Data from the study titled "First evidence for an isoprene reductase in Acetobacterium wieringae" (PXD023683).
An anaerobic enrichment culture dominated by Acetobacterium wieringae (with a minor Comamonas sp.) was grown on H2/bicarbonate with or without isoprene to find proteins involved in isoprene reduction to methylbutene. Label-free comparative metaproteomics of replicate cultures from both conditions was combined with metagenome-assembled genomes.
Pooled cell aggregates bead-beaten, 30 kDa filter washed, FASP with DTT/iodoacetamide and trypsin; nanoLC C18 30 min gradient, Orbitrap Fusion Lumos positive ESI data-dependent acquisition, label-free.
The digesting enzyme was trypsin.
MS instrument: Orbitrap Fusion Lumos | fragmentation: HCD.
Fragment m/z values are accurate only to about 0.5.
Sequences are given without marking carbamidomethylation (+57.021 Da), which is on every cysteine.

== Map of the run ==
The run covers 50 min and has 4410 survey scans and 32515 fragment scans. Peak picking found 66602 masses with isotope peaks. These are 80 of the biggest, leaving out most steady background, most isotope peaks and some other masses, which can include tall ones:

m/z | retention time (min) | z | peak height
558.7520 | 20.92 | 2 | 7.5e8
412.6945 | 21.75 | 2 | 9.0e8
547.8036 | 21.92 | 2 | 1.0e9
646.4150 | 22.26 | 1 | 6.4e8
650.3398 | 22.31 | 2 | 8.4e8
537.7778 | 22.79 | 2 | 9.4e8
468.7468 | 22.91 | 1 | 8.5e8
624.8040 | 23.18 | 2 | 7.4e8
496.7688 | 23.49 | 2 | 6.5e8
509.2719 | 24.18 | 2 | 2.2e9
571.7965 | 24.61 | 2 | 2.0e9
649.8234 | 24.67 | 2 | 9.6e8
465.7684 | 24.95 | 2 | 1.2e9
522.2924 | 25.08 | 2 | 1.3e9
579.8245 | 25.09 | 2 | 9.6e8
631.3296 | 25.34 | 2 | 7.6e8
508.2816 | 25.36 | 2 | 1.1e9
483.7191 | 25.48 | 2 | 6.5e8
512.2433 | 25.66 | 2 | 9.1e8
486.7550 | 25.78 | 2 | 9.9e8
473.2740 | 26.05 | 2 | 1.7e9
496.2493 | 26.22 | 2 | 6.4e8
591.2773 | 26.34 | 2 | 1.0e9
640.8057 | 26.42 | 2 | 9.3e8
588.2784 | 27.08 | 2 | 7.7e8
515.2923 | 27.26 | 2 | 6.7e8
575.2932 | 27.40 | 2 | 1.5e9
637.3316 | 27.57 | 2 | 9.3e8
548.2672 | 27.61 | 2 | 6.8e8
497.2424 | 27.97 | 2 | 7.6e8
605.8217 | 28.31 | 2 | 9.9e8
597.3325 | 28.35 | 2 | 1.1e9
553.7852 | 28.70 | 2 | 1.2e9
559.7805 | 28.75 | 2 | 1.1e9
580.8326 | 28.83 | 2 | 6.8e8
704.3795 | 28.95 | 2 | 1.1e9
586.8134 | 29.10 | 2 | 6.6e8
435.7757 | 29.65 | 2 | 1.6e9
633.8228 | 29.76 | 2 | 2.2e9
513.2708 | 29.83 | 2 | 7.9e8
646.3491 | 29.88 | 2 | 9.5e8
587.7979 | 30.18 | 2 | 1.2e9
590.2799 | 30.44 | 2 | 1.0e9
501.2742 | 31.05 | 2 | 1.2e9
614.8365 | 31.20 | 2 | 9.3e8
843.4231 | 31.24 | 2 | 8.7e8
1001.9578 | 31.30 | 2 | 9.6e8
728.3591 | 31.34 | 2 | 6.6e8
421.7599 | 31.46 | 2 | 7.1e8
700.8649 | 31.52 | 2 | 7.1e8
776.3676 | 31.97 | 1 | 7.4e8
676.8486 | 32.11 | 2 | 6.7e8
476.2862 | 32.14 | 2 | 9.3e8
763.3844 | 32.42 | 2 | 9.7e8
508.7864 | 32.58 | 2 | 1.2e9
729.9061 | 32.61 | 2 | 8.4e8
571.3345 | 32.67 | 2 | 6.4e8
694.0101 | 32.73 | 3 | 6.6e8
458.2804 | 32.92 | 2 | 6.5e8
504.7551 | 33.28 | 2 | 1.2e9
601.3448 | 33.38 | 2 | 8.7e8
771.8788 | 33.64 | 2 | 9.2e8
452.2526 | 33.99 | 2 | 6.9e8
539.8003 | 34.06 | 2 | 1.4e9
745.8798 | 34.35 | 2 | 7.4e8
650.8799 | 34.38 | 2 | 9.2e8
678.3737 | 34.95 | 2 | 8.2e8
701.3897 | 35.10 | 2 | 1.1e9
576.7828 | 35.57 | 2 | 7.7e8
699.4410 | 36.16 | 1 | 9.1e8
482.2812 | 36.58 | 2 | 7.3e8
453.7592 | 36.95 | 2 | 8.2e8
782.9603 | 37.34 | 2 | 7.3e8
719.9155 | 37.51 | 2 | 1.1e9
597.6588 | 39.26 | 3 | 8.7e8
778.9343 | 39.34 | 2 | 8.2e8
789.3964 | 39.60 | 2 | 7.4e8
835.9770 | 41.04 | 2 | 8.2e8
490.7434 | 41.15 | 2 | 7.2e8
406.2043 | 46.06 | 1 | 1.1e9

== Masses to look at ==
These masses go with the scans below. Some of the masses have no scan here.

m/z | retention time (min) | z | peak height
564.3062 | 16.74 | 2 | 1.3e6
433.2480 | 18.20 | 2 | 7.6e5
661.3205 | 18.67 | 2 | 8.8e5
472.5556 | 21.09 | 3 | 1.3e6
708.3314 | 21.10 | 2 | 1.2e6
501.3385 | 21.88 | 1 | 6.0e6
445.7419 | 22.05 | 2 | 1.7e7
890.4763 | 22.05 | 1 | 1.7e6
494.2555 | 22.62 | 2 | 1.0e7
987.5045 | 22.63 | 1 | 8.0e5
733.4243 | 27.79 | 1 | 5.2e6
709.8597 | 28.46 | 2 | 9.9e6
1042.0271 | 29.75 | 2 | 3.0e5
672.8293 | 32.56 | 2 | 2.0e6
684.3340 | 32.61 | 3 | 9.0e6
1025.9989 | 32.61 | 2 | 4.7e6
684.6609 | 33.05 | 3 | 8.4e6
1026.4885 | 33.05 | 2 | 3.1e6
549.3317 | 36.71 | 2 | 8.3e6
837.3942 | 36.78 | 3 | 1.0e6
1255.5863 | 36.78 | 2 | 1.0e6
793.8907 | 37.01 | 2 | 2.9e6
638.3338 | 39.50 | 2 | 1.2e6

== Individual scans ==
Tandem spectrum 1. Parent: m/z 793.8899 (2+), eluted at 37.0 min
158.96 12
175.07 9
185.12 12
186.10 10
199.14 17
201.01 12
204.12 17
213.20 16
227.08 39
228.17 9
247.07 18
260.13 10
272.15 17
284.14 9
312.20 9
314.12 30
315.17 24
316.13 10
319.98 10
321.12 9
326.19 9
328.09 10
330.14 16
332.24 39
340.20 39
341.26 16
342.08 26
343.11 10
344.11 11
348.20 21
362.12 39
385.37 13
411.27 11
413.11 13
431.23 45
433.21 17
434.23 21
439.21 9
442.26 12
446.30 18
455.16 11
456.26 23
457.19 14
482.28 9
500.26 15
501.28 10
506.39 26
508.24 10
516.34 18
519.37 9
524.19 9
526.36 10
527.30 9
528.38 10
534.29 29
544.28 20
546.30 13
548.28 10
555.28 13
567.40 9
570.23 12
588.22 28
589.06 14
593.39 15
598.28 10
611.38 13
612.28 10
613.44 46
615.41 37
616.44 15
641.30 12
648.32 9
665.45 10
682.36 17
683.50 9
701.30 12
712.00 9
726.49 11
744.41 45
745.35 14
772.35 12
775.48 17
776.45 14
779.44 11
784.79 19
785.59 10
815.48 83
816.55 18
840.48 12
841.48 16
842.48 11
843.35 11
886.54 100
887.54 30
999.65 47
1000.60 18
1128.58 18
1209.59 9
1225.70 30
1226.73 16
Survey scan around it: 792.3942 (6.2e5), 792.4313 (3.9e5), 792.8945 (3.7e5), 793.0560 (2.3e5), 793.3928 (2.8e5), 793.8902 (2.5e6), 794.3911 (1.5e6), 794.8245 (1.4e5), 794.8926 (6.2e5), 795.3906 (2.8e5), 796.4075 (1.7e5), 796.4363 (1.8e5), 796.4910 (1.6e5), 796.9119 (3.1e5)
Best candidate: MDDPELAAEALVQGK
Confidence: 99%
Next best: none in contention
Identified fragments: y(9) = 886.54, y(8) = 815.48, y(10) = 999.65, y(12)++ = 613.44, y(4) = 431.23, y(7) = 744.41, b(3) = 362.12, y(3) = 332.24, y(6) = 615.41, y(3)-H2O = 314.12, y(12) = 1225.70, y(9) isotope = 887.54, b(5) = 588.22, y(5) = 544.28, y(10) isotope = 1000.60, b(2) = 247.07, y(8) isotope = 816.55, y(11) or a(11) = 1128.58, y(2) = 204.12, y(12) isotope = 1226.73, y(6) isotope = 616.44, b(5) isotope = 589.06, y(7) isotope = 745.35, b(5)-H2O = 570.23, b(6) = 701.30, b(7) = 772.35, b(3)-H2O = 344.11, y(5)-H2O = 526.36

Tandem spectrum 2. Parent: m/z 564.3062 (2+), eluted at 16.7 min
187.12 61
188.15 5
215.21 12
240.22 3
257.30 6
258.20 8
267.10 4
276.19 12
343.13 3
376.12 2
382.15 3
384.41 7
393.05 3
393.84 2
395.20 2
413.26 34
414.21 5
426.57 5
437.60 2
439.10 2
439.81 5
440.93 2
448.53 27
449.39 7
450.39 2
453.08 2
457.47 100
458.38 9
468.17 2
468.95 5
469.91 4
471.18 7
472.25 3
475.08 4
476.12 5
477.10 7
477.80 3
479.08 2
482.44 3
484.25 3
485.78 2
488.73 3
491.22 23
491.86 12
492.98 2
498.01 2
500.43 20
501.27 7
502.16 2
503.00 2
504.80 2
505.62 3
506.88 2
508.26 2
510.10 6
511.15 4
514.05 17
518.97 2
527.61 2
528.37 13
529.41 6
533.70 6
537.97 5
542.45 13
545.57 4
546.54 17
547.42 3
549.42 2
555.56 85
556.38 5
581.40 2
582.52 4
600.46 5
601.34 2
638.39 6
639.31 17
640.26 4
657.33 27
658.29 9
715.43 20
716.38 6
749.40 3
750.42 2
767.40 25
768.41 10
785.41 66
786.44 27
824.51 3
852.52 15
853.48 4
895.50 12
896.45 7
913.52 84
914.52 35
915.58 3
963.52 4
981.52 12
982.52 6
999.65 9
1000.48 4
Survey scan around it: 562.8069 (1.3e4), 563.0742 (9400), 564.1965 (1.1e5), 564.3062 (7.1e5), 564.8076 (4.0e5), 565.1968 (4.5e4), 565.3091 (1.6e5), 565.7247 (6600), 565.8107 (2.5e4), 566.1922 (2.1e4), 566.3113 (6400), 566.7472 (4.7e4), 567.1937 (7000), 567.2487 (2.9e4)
Best candidate: TIKKEDHEK
Confidence: 99%
Next best: none in contention
Identified fragments: y(7)++ = 457.47, p-H2O++ = 555.56, y(7) = 913.52, y(6) = 785.41, a(2) = 187.12, y(7) isotope = 914.52, y(3) = 413.26, y(6) isotope = 786.44, y(5) = 657.33, y(6)-H2O = 767.40, b(6) = 715.43, y(8)++ = 514.05, y(5)-H2O = 639.31, b(7) = 852.52, y(4) = 528.37, b(2) = 215.21, b(8) = 981.52, y(7)-H2O = 895.50, y(2) = 276.19, y(5) isotope = 658.29, y(2)-H2O = 258.20, b(8) isotope = 982.52, y(4) isotope = 529.41, b(6) isotope = 716.38, y(3) isotope = 414.21, b(5) = 600.46, b(7) isotope = 853.48, b(8)-H2O = 963.52, a(7) = 824.51, y(3)-H2O = 395.20, b(5) isotope = 601.34

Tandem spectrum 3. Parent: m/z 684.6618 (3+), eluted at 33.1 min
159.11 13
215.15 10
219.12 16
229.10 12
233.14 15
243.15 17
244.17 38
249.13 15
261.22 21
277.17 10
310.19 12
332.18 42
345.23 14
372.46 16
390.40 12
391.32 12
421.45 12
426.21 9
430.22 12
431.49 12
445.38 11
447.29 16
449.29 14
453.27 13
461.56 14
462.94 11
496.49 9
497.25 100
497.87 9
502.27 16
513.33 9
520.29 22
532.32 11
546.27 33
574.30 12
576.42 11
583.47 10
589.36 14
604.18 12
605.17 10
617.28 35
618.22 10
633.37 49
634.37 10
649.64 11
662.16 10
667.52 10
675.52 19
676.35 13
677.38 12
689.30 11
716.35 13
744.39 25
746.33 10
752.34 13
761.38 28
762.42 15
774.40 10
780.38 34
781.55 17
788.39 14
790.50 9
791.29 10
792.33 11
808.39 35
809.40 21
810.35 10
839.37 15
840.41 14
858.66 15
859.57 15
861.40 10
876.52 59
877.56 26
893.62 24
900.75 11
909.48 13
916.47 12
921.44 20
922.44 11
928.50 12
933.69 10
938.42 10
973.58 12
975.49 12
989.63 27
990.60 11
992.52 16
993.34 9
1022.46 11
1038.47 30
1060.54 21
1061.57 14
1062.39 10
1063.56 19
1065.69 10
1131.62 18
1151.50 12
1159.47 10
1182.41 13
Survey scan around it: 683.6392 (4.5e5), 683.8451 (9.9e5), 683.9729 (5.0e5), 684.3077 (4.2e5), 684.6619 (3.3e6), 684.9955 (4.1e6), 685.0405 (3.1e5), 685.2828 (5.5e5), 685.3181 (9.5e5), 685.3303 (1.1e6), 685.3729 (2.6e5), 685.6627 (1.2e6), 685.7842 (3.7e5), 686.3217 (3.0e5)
Best candidate: MKNDN[+0.9840]GFIAALDQSGGSTPK
Confidence: 85%
Next best: MKN[+0.9840]DNGFIAALDQSGGSTPK, 10%
Too few site-determining ions to place the modification firmly.
Identified fragments, assuming the first: y(9) = 876.52, y(7) = 633.37, y(2) = 244.17, b(7) = 808.39, a(7) = 780.38, y(6) = 546.27, y(8) = 761.38, y(10) = 989.63, y(9) isotope = 877.56, y(8)-NH3 = 744.39, b(7) isotope = 809.40, y(11) = 1060.54, b(8) = 921.44, b(10) = 1063.56, y(12) = 1131.62, b(2)-NH3 = 243.15, b(9) = 992.52, y(8) isotope = 762.42, y(3) = 345.23, y(11) isotope = 1061.57, b(9)-NH3 = 975.49, y(10) isotope = 990.60, b(10)++ = 532.32, b(8) isotope = 922.44, y(7) isotope = 634.37, b(9) isotope = 993.34

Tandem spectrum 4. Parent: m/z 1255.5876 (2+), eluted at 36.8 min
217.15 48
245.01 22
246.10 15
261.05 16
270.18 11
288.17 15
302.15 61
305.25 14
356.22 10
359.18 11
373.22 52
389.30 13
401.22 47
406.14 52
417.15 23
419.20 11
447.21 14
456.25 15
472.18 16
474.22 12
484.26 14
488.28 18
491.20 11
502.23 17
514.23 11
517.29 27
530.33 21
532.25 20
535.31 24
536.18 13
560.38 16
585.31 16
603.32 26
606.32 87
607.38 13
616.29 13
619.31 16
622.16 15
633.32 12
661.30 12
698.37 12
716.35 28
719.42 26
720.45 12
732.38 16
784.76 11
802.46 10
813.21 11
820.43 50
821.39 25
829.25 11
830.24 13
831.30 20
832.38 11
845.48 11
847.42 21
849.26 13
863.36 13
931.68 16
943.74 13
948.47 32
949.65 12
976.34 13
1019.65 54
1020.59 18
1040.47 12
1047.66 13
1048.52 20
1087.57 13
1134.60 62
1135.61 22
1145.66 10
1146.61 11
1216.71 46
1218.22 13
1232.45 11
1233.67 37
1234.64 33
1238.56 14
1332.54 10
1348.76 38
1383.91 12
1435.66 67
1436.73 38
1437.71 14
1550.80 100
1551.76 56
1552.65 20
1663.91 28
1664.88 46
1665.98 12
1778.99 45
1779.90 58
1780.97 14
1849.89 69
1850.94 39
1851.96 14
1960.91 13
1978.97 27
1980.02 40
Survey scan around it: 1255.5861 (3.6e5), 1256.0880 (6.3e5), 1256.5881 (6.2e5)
Best candidate: MIGVMEADIDSDVDAQTIAETGTK
Confidence: 99%
Next best: none in contention
Identified fragments: y(15) = 1550.80, y(6) = 606.32, y(18) = 1849.89, y(14) = 1435.66, y(11) = 1134.60, b(3) = 302.15, y(17) isotope = 1779.90, y(15) isotope = 1551.76, y(10) = 1019.65, y(4) = 406.14, a(4) = 373.22, y(8) = 820.43, a(2) = 217.15, b(4) = 401.22, y(17) = 1778.99, y(19) isotope = 1980.02, y(18) isotope = 1850.94, y(13) = 1348.76, y(14) isotope = 1436.73, y(12) = 1233.67, y(12) isotope = 1234.64, y(9) = 948.47, y(16) = 1663.91, y(5)-H2O = 517.29, y(19) = 1978.97, y(7) = 719.42, y(8) isotope = 821.39, y(5) = 535.31, b(2) = 245.01, y(11) isotope = 1135.61, b(8) = 847.42, b(5) = 532.25, y(10) isotope = 1020.59, b(7) = 732.38, y(3)-NH3 = 288.17, y(3) = 305.25, y(4)-NH3 = 389.30, y(19)-H2O = 1960.91, y(6) isotope = 607.38, y(7) isotope = 720.45, y(9) isotope = 949.65, a(6) = 633.32, b(6) = 661.30, b(5)-H2O = 514.23, y(8)-H2O = 802.46

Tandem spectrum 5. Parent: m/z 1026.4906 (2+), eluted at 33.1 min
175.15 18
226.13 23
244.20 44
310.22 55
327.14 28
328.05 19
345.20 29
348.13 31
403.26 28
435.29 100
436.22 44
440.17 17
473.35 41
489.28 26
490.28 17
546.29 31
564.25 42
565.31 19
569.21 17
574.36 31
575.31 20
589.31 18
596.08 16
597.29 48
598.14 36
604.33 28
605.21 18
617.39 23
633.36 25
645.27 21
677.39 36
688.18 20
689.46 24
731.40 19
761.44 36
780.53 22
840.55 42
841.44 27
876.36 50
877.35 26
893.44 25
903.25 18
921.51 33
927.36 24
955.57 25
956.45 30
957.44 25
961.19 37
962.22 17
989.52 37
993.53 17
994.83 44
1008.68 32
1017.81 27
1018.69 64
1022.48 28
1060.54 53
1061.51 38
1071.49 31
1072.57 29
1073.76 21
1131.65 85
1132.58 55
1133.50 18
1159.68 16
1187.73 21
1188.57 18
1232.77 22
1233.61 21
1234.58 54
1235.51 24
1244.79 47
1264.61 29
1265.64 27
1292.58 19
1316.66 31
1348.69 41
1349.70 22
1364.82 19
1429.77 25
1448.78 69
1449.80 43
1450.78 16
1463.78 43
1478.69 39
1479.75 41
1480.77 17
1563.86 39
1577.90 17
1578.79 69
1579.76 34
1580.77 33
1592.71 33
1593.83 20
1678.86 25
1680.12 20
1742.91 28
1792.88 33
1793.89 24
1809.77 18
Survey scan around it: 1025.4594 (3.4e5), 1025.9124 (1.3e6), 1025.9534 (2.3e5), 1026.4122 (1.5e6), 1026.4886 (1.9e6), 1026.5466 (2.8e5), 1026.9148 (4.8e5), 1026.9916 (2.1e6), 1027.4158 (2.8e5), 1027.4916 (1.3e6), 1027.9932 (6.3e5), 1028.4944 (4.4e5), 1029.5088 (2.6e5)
Best candidate: MKNDN[+0.9840]GFIAALDQSGGSTPK
Confidence: 35%
Next best: MKN[+0.9840]DNGFIAALDQSGGSTPK, 30%
Too few site-determining ions to place the modification firmly.
Identified fragments, assuming the first: y(12) = 1131.65, y(15) = 1448.78, y(12) isotope = 1132.58, y(11) = 1060.54, y(9) = 876.36, y(13) = 1244.79, y(2) = 244.20, y(15) isotope = 1449.80, y(16) = 1563.86, y(11) isotope = 1061.51, y(19)++ = 961.19, y(10) = 989.52, y(8) = 761.44, b(8) = 921.51, y(18) = 1792.88, y(6) = 546.29, y(3) = 345.20, b(5) = 604.33, p-H2O++ = 1017.81, y(9) isotope = 877.35, b(4) or y(5) = 489.28, y(17) = 1678.86, a(8) = 893.44, y(7) = 633.36, y(18) isotope = 1793.89, y(2)-H2O = 226.13, b(11)-NH3 = 1159.68

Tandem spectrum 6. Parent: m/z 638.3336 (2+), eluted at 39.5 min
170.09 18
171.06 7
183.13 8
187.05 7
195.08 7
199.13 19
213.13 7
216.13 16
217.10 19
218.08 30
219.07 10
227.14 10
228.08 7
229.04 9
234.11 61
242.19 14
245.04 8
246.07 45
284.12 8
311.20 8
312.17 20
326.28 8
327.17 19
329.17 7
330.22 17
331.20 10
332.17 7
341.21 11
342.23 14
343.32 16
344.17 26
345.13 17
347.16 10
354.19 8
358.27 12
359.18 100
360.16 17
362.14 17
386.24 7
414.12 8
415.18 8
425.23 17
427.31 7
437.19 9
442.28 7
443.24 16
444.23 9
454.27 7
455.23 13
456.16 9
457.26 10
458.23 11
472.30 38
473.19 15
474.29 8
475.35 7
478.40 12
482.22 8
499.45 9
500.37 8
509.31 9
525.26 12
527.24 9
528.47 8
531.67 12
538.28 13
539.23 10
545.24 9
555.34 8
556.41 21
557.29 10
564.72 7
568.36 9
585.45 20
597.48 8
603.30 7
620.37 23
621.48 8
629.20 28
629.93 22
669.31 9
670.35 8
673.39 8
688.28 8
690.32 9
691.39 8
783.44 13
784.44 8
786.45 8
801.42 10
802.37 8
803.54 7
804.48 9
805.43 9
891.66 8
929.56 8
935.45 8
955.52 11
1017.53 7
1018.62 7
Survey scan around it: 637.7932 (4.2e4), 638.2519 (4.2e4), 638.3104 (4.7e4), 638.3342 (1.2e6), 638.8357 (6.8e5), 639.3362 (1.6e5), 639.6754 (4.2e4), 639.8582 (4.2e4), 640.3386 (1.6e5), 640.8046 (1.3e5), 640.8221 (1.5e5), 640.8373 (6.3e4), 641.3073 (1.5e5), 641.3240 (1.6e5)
Best candidate: NMLLIDTIQSQ
Confidence: 99%
Next best: none in contention
Identified fragments: b(3) = 359.18, y(2) = 234.11, b(2) = 246.07, b(4) = 472.30, a(2) = 218.08, y(3)-H2O = 344.17, y(2)-NH3 = 217.10, y(3) = 362.14, b(3) isotope = 360.16, y(2)-H2O = 216.13, b(4) isotope = 473.19, b(3)-NH3 = 342.23, b(7)-H2O = 783.44, b(4)-NH3 = 455.23, b(3)-H2O = 341.21, y(4)-NH3 = 458.23, b(7) = 801.42, y(4)-H2O = 457.26, b(5)-NH3 = 568.36, y(7) = 804.48, b(2)-NH3 = 229.04, y(7)-H2O = 786.45, b(4)-H2O = 454.27

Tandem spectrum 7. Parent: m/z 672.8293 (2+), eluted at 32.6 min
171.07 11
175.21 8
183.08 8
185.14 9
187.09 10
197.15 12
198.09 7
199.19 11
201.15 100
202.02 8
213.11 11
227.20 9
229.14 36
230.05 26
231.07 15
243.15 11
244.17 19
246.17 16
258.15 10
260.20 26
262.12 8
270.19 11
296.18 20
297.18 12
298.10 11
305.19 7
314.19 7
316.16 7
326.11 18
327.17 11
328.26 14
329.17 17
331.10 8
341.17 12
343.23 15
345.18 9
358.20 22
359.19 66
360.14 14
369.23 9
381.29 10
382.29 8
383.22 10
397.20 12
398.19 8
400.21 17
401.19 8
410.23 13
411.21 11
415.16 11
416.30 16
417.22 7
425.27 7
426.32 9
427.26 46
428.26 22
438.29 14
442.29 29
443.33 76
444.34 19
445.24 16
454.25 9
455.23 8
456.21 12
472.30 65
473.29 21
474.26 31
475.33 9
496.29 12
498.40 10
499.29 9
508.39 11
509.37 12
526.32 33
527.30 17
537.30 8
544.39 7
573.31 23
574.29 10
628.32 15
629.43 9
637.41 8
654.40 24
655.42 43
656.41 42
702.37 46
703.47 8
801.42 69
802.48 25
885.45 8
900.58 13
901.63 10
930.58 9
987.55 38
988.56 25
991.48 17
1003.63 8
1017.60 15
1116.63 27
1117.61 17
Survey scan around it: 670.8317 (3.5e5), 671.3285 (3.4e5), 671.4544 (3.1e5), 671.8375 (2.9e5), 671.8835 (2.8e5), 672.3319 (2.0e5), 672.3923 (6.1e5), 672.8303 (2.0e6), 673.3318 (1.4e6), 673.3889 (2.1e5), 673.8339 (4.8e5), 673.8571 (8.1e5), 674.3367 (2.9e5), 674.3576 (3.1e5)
Best candidate: DIESVVEVDPDK
Confidence: 99%
Next best: none in contention
Identified fragments: a(2) = 201.15, y(7) = 801.42, y(3) = 359.19, b(4)-H2O = 427.26, y(6) = 702.37, y(9) = 987.55, b(2) = 229.14, b(5)-H2O = 526.32, y(4) = 474.26, y(10) = 1116.63, y(7) isotope = 802.48, y(9) isotope = 988.56, y(5) = 573.31, b(3) = 358.20, y(2)-H2O = 244.17, y(10) isotope = 1117.61, b(4) = 445.24, y(3) isotope = 360.14, y(8) = 900.58, y(4)-H2O = 456.21, y(3)-H2O or b(3)-NH3 = 341.17, y(8) isotope = 901.63, y(5) isotope = 574.29, y(4) isotope = 475.33, y(6) isotope = 703.47, y(2) = 262.12, b(5) = 544.39

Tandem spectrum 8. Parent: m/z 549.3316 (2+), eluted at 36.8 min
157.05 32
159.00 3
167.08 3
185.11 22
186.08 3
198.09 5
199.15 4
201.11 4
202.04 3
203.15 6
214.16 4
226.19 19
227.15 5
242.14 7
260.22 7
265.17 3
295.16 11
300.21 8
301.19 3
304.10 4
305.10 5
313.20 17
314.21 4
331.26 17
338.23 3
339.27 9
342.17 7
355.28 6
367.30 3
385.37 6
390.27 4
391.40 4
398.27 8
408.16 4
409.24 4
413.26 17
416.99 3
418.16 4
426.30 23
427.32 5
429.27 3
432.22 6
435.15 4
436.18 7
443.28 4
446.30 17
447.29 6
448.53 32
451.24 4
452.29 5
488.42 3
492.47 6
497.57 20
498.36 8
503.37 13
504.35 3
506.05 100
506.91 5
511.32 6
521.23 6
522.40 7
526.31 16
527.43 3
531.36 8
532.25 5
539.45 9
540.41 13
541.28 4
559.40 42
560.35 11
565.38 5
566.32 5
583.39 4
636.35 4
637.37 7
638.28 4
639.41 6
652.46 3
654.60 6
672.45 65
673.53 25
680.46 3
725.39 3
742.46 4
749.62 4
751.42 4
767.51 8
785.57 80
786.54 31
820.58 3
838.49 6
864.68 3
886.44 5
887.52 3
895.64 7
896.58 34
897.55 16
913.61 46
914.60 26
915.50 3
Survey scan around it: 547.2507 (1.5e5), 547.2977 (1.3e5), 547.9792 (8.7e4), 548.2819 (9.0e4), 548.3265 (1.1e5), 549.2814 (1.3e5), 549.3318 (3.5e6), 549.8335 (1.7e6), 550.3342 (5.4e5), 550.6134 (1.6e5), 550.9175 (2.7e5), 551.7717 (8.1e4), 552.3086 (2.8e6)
Best candidate: SPQLILDAIK
Confidence: 99%
Next best: none in contention
Identified fragments: y(9)++ = 506.05, y(7) = 785.57, y(6) = 672.45, y(8) = 913.61, y(5) = 559.40, y(8)-NH3 = 896.58, a(2) = 157.05, y(7) isotope = 786.54, y(8) isotope = 914.60, y(6) isotope = 673.53, b(4) = 426.30, b(2) = 185.11, y(3) = 331.26, b(3) = 313.20, y(4) = 446.30, y(8)-NH3 isotope = 897.55, p-H2O++ = 540.41, y(5) isotope = 560.35, b(3)-H2O = 295.16, b(5) = 539.45, a(4) = 398.27, y(8)-H2O = 895.64, b(5)-NH3 = 522.40, y(2) = 260.22, y(4) isotope = 447.29, b(8) = 838.49, b(4) isotope = 427.32, b(4)-NH3 = 409.24, b(4)-H2O = 408.16, y(4)-NH3 = 429.27, b(6) = 652.46, b(2)-H2O = 167.08, b(8)-H2O = 820.58

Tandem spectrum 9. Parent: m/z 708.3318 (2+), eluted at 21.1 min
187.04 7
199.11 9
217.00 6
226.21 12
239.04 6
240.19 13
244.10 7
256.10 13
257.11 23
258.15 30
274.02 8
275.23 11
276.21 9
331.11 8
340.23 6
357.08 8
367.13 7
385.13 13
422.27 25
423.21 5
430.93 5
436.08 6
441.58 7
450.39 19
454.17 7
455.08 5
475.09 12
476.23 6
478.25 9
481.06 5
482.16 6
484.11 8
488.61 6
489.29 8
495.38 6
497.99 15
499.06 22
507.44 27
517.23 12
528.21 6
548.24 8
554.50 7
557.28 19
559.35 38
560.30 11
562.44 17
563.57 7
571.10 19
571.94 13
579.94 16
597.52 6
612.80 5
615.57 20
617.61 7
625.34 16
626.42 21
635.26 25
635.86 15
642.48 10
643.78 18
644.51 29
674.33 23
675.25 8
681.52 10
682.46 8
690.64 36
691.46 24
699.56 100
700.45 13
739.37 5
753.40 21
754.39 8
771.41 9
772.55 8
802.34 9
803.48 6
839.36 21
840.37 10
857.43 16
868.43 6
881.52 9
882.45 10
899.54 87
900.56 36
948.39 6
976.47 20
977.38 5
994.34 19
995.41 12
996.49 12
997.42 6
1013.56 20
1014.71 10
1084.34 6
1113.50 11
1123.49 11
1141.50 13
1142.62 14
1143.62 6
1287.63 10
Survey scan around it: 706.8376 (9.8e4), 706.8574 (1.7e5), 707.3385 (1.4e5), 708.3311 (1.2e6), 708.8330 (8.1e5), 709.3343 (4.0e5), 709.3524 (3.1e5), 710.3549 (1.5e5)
Best candidate: EGSENPKDHFQK
Confidence: 99%
Next best: none in contention
Identified fragments: p-H2O++ = 699.56, y(7) = 899.54, y(4) = 559.35, y(7) isotope = 900.56, y(2)-NH3 = 258.15, y(8)++ = 507.44, y(3) = 422.27, y(2)-H2O or b(3)-NH3 = 257.11, y(5) = 674.33, b(8)-H2O = 839.36, y(8) = 1013.56, y(10)++ = 615.57, b(9)-H2O = 976.47, b(9) = 994.34, y(7)++ = 450.39, b(8) = 857.43, y(9) = 1142.62, b(3)-H2O = 256.10, b(10) = 1141.50, b(4)-H2O = 385.13, y(8)-NH3 = 996.49, b(9) isotope = 995.41, b(5) = 517.23, a(10) = 1113.50, y(2) = 275.23, y(4) isotope = 560.30, b(10)-H2O = 1123.49, y(7)-NH3 = 882.45, y(8) isotope = 1014.71, y(6) = 802.34, y(7)-H2O = 881.52, y(5) isotope = 675.25, a(5) = 489.29, b(3) = 274.02, b(2) = 187.04, y(8)-NH3 isotope = 997.42, y(6) isotope = 803.48, y(9) isotope = 1143.62, y(3) isotope = 423.21

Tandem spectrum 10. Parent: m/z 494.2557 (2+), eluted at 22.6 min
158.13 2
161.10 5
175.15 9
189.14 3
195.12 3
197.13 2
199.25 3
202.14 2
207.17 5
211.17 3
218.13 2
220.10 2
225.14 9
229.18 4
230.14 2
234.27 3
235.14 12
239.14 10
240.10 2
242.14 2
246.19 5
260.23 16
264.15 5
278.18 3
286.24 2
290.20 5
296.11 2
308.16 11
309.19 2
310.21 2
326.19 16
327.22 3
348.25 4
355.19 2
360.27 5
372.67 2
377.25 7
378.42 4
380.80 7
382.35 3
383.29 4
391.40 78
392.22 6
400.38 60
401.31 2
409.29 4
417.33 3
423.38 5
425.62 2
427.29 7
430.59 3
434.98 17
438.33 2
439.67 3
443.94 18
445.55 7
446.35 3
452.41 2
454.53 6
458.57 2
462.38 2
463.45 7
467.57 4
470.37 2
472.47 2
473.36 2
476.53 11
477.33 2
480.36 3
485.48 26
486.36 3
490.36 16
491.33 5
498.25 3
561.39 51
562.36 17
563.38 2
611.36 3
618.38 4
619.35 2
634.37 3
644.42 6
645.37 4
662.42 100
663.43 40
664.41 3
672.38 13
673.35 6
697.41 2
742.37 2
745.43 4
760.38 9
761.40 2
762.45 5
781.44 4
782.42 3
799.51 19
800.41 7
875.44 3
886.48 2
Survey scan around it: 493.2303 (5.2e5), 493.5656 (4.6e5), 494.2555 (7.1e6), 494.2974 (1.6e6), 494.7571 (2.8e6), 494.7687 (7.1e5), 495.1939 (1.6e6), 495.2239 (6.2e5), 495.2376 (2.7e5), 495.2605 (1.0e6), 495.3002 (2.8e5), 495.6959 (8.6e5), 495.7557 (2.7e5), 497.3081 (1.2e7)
Best candidate: TSHTAIMAR
Confidence: 99%
Next best: none in contention
Identified fragments: y(6) = 662.42, y(7)-H2O++ = 391.40, y(7)++ = 400.38, y(5) = 561.39, y(6) isotope = 663.43, p-H2O++ = 485.48, y(7) = 799.51, y(8)++ = 443.94, y(8)-H2O++ = 434.98, y(5) isotope = 562.36, y(4) = 490.36, b(3) = 326.19, b(3)-H2O = 308.16, y(1) = 175.15, y(3) = 377.25, y(7) isotope = 800.41, b(4) = 427.29, y(6)-H2O = 644.42, a(2) = 161.10, y(3)-NH3 = 360.27, y(2) = 246.19, y(4) isotope = 491.33, y(7)-H2O = 781.44, b(4)-H2O = 409.29, y(2)-NH3 = 229.18, b(5)-H2O = 480.36, b(5) = 498.25, b(2) = 189.14, b(6) = 611.36, b(7) = 742.37

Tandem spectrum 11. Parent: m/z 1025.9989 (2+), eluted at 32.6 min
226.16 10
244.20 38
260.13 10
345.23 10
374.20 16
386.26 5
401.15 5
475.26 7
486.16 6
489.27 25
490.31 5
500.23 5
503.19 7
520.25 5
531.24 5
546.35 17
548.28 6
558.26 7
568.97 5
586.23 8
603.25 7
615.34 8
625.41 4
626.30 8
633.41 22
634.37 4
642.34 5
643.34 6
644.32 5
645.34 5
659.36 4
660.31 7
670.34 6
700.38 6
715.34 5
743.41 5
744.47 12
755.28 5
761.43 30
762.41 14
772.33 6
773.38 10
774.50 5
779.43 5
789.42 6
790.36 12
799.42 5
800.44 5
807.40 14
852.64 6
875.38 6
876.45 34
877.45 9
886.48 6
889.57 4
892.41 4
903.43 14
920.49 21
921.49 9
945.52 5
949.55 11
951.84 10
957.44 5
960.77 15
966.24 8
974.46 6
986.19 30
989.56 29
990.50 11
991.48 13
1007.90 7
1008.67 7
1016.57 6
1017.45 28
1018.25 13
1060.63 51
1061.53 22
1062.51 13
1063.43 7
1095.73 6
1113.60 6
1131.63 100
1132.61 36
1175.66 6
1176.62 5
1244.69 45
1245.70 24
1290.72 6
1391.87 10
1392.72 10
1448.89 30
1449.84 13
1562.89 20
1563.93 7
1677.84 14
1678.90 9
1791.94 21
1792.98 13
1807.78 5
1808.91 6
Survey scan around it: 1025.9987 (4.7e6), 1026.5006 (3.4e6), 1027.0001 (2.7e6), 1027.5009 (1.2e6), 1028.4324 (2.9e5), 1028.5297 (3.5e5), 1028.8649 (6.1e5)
Compared with scan 3, the neutral mass is about 0.98 Da lighter. Recurring here: that scan's y(3), y(6), y(7), y(8), y(9), y(10), y(11) and y(12).
Best candidate: MKNDNGFIAALDQSGGSTPK
Confidence: 99%
Next best: none in contention
Identified fragments: y(12) = 1131.63, y(11) = 1060.63, y(13) = 1244.69, y(2) = 244.20, y(12) isotope = 1132.61, y(9) = 876.45, y(8) = 761.43, y(15) = 1448.89, y(10) = 989.56, b(4) or y(5) = 489.27, y(13) isotope = 1245.70, y(11) isotope = 1061.53, y(7) = 633.41, b(8) = 920.49, y(18) = 1791.94, y(16) = 1562.89, y(6) = 546.35, b(3) = 374.20, y(19)++ = 960.77, b(8)-NH3 = 903.43, y(17) = 1677.84, y(8) isotope = 762.41, b(7) = 807.40, y(18) isotope = 1792.98, y(15) isotope = 1449.84, b(9) = 991.48, y(8)-NH3 or b(14)-H2O++ = 744.47, b(7)-NH3 = 790.36, y(10) isotope = 990.50, y(14) = 1391.87, b(2) = 260.13, y(14) isotope = 1392.72, y(2)-H2O = 226.16, y(3) = 345.23, y(9) isotope = 877.45, y(17) isotope = 1678.90, b(8) isotope = 921.49, b(5)-NH3 = 586.23, y(7)-H2O = 615.34, b(6) = 660.31, y(16) isotope = 1563.93, b(5) = 603.25, b(6)-NH3 = 643.34, b(12) = 1290.72, b(11) = 1175.66, b(9)-NH3 = 974.46, b(18) isotope = 1808.91, b(7)-H2O = 789.42, y(12)-H2O = 1113.60, b(18) = 1807.78, a(7) = 779.43, b(11) isotope = 1176.62, b(6)-H2O = 642.34, y(8)-H2O = 743.41, a(8) = 892.41, y(7) isotope = 634.37

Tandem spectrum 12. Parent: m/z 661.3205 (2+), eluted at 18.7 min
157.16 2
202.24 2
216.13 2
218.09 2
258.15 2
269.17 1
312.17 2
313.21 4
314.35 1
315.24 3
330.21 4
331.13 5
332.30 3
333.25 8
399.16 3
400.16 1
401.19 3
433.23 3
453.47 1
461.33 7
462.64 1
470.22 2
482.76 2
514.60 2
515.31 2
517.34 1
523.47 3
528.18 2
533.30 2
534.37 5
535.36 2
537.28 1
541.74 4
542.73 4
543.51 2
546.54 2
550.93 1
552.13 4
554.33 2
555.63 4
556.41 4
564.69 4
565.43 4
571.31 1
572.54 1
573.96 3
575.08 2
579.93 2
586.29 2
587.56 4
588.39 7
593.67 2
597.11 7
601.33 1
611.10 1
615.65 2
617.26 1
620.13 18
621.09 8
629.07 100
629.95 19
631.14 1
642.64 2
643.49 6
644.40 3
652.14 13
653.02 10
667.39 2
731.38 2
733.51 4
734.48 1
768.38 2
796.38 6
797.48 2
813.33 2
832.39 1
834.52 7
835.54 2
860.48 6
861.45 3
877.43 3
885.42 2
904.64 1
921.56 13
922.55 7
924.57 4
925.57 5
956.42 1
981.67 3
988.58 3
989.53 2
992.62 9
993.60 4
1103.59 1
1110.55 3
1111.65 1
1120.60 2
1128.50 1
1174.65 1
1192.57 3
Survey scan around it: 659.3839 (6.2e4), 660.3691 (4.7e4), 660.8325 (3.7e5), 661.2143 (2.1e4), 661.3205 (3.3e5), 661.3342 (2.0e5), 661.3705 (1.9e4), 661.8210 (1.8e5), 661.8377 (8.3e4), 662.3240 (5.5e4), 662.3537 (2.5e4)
Best candidate: NSQASTAQTTNAK
Confidence: 99%
Next best: none in contention
Identified fragments: p-H2O++ = 652.14, y(9) = 921.56, y(10) = 992.62, y(8) = 834.52, y(9) isotope = 922.55, y(9)++ = 461.33, y(5) = 534.37, b(3)-NH3 = 313.21, b(3) = 330.21, y(10) isotope = 993.60, y(7) = 733.51, y(4) = 433.23, y(3)-NH3 = 315.24, b(4) = 401.19, y(11) = 1120.60, y(5) isotope = 535.36, y(8) isotope = 835.54, y(7) isotope = 734.48

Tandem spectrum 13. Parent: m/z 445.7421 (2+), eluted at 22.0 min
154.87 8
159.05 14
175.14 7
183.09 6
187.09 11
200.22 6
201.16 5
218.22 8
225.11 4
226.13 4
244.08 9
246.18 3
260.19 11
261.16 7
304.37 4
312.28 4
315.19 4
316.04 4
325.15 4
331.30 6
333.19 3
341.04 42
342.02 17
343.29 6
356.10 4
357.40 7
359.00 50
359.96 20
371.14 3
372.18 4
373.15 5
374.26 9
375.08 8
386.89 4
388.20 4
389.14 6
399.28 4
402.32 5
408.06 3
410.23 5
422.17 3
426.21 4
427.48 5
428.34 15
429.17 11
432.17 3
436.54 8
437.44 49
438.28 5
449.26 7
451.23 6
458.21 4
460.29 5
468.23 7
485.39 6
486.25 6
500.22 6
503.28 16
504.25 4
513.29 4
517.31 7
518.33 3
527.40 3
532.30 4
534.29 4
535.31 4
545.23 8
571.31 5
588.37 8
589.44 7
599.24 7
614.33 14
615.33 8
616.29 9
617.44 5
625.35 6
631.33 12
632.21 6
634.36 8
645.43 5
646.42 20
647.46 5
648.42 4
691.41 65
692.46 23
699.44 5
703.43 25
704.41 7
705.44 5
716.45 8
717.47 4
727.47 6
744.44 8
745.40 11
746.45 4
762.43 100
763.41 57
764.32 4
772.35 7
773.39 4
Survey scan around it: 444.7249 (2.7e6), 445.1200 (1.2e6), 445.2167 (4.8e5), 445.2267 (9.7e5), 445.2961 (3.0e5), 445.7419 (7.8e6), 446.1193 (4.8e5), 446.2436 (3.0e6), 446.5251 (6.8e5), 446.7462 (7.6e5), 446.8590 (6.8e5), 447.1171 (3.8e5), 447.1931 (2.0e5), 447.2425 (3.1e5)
Best candidate: KAGMENLK
Confidence: 99%
Next best: none in contention
Identified fragments: y(7) = 762.43, y(6) = 691.41, y(7) isotope = 763.41, y(6) isotope = 692.46, y(4) = 503.28, b(6)-NH3 = 614.33, b(6) = 631.33, y(7)-NH3 = 745.40, y(2) = 260.19, y(3) = 374.26, y(5)-H2O = 616.29, y(5) = 634.36, b(5) = 517.31, b(2) = 200.22, b(5)-NH3 = 500.22, b(2)-NH3 = 183.09, b(6) isotope = 632.21, y(7)-NH3 isotope = 746.45, y(4) isotope = 504.25, b(4) = 388.20

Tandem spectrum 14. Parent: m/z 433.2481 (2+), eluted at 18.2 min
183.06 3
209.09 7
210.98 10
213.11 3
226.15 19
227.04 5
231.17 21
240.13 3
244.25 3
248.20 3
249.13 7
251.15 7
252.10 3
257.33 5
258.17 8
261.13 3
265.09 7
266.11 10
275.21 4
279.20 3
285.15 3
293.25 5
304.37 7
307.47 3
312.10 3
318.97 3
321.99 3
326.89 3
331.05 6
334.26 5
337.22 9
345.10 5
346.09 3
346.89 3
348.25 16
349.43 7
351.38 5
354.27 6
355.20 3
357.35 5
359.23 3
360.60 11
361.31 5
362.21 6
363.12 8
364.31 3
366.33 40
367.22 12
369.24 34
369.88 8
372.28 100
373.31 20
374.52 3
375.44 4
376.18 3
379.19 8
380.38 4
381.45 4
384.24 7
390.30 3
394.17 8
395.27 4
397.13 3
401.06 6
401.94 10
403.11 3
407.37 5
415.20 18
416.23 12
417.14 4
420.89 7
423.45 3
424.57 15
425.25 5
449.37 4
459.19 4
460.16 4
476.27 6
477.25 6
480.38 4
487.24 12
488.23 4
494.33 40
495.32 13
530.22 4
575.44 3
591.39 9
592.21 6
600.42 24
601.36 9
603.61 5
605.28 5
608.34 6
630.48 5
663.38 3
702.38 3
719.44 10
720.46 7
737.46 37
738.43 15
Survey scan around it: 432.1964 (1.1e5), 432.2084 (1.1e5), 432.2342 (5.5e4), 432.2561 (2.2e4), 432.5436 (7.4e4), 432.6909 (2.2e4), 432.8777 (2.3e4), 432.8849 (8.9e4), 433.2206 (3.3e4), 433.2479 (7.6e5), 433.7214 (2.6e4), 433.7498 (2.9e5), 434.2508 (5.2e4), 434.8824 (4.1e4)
Best candidate: KHLDPQK
Confidence: 99%
Next best: none in contention
Identified fragments: y(3) = 372.28, b(4) = 494.33, y(6) = 737.46, y(6)++ = 369.24, y(5) = 600.42, y(3) isotope = 373.31, y(6) isotope = 738.43, p-H2O++ = 424.57, b(4) isotope = 495.32, y(4) = 487.24, b(6) = 719.44, b(2) = 266.11, b(5) = 591.39, y(5) isotope = 601.36, b(3) = 379.19, b(4)-H2O = 476.27, y(3)-H2O = 354.27, b(3)-H2O = 361.31, y(2) = 275.21, y(4) isotope = 488.23, b(2)-H2O = 248.20, b(6)-NH3 = 702.38

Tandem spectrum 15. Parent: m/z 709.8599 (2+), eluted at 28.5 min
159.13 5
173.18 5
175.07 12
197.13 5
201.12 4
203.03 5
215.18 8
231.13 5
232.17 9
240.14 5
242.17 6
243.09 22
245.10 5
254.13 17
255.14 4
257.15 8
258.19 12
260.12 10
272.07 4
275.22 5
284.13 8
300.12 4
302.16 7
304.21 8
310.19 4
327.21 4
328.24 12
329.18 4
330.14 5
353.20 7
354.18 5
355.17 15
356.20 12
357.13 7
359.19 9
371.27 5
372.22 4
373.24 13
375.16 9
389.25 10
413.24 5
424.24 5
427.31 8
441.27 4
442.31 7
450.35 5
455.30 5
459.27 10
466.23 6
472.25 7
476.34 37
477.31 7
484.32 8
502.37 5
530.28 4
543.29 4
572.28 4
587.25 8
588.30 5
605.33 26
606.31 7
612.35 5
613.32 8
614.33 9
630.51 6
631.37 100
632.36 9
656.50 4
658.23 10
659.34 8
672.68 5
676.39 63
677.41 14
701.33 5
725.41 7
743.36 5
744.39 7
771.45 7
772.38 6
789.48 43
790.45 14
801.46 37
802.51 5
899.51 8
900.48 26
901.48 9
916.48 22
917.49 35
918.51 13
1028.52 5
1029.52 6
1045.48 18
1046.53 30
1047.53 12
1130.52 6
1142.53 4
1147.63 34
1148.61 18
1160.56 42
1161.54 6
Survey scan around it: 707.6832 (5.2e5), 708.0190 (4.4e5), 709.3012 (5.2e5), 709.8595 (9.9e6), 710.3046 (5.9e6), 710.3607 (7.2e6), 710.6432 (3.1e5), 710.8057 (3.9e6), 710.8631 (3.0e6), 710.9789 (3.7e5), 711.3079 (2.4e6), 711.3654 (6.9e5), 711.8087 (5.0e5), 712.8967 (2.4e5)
Best candidate: ASLTEQLAESNQK
Confidence: 99%
Next best: none in contention
Identified fragments: y(6) = 676.39, y(7) = 789.48, y(4) = 476.34, y(8) = 917.49, y(10) = 1147.63, y(9) = 1046.53, y(5) = 605.33, y(8)-NH3 = 900.48, y(10) isotope = 1148.61, b(3)-H2O = 254.13, b(4)-H2O = 355.17, y(7) isotope = 790.45, y(6) isotope = 677.41, b(4) = 373.24, y(8) isotope = 918.51, y(2)-NH3 = 258.19, y(9) isotope = 1047.53, y(4)-NH3 or y(8)++ = 459.27, y(3) = 389.25, y(8)-NH3 isotope = 901.48, b(5)-H2O = 484.32, y(5)-H2O = 587.25, y(8)-H2O = 899.51, b(6)-NH3 = 613.32, y(4) isotope = 477.31, y(5) isotope = 606.31, y(7)-H2O = 771.45, b(7)-H2O = 725.41, y(9)-NH3 = 1029.52, y(2) = 275.22, b(6)-H2O = 612.35, y(9)-H2O = 1028.52, b(7) = 743.36, y(3)-H2O = 371.27, b(5) = 502.37, b(2) = 159.13

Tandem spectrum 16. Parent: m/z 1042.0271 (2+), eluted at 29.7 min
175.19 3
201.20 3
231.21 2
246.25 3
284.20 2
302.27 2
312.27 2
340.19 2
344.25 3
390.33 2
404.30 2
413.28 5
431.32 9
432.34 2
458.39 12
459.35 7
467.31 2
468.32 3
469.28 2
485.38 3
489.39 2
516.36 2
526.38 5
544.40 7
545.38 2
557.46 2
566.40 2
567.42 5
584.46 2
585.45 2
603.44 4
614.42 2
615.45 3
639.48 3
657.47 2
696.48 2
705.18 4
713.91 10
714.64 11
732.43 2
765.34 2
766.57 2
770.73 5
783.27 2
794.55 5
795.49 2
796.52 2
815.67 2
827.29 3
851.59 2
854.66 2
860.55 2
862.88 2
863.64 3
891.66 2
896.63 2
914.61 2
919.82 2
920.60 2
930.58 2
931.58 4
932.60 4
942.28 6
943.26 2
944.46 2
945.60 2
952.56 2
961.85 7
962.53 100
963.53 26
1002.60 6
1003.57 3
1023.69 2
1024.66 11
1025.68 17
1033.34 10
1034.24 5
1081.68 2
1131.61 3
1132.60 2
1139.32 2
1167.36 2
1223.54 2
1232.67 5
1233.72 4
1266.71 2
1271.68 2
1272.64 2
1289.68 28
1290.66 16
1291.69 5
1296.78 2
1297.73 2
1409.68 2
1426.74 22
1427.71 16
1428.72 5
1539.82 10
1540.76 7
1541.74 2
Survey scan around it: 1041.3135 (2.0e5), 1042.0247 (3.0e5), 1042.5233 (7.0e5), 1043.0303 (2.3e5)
Best candidate: TVTEIIHGTEAAQEAQSAAR
Confidence: 99%
Next best: none in contention
Identified fragments: y(13) = 1289.68, y(14) = 1426.74, y(13) isotope = 1290.66, y(14) isotope = 1427.71, y(15) = 1539.82, y(14)++ = 713.91, p-H2O++ = 1033.34, b(4) = 431.32, y(15) isotope = 1540.76, b(5) = 544.40, y(10) = 1002.60, y(12) = 1232.67, b(4)-H2O = 413.28, b(7) = 794.55, b(5)-H2O = 526.38, y(12) isotope = 1233.72, y(9) = 931.58, y(6) = 603.44, y(11) = 1131.61, y(2) = 246.25, y(1) = 175.19, y(10) isotope = 1003.57, b(2) = 201.20, b(6)-H2O = 639.48, y(7) = 732.43, a(7) = 766.57, y(8) = 860.55, a(5) = 516.36, b(8) = 851.59, y(11)++ = 566.40, b(4) isotope = 432.34, y(11) isotope = 1132.60, y(6)-H2O = 585.45, b(7) isotope = 795.49, b(5) isotope = 545.38, b(6) = 657.47, y(13)-H2O = 1271.68, b(9) = 952.56, b(3) = 302.27, y(4) = 404.30, b(3)-H2O = 284.20

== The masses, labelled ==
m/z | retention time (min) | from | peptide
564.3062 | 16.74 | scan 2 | TIKKEDHEK
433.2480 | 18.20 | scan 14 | KHLDPQK
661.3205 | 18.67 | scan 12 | NSQASTAQTTNAK
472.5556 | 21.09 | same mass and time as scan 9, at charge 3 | EGSENPKDHFQK
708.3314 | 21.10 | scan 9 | EGSENPKDHFQK
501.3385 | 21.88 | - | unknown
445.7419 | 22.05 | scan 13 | KAGMENLK
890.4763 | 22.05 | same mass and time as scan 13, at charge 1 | KAGMENLK
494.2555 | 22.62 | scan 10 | TSHTAIMAR
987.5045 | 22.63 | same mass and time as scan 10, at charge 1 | TSHTAIMAR
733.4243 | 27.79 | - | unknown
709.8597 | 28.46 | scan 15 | ASLTEQLAESNQK
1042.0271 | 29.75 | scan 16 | TVTEIIHGTEAAQEAQSAAR
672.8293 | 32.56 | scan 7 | DIESVVEVDPDK
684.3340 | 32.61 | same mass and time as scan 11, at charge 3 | MKNDNGFIAALDQSGGSTPK
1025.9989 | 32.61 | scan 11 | MKNDNGFIAALDQSGGSTPK
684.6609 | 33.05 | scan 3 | MKNDN[+0.9840]GFIAALDQSGGSTPK (site uncertain)
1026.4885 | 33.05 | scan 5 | MKNDN[+0.9840]GFIAALDQSGGSTPK (only a guess)
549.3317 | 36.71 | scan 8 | SPQLILDAIK
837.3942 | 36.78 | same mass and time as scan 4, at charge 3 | MIGVMEADIDSDVDAQTIAETGTK
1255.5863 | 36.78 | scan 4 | MIGVMEADIDSDVDAQTIAETGTK
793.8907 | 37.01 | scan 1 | MDDPELAAEALVQGK
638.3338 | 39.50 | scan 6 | NMLLIDTIQSQ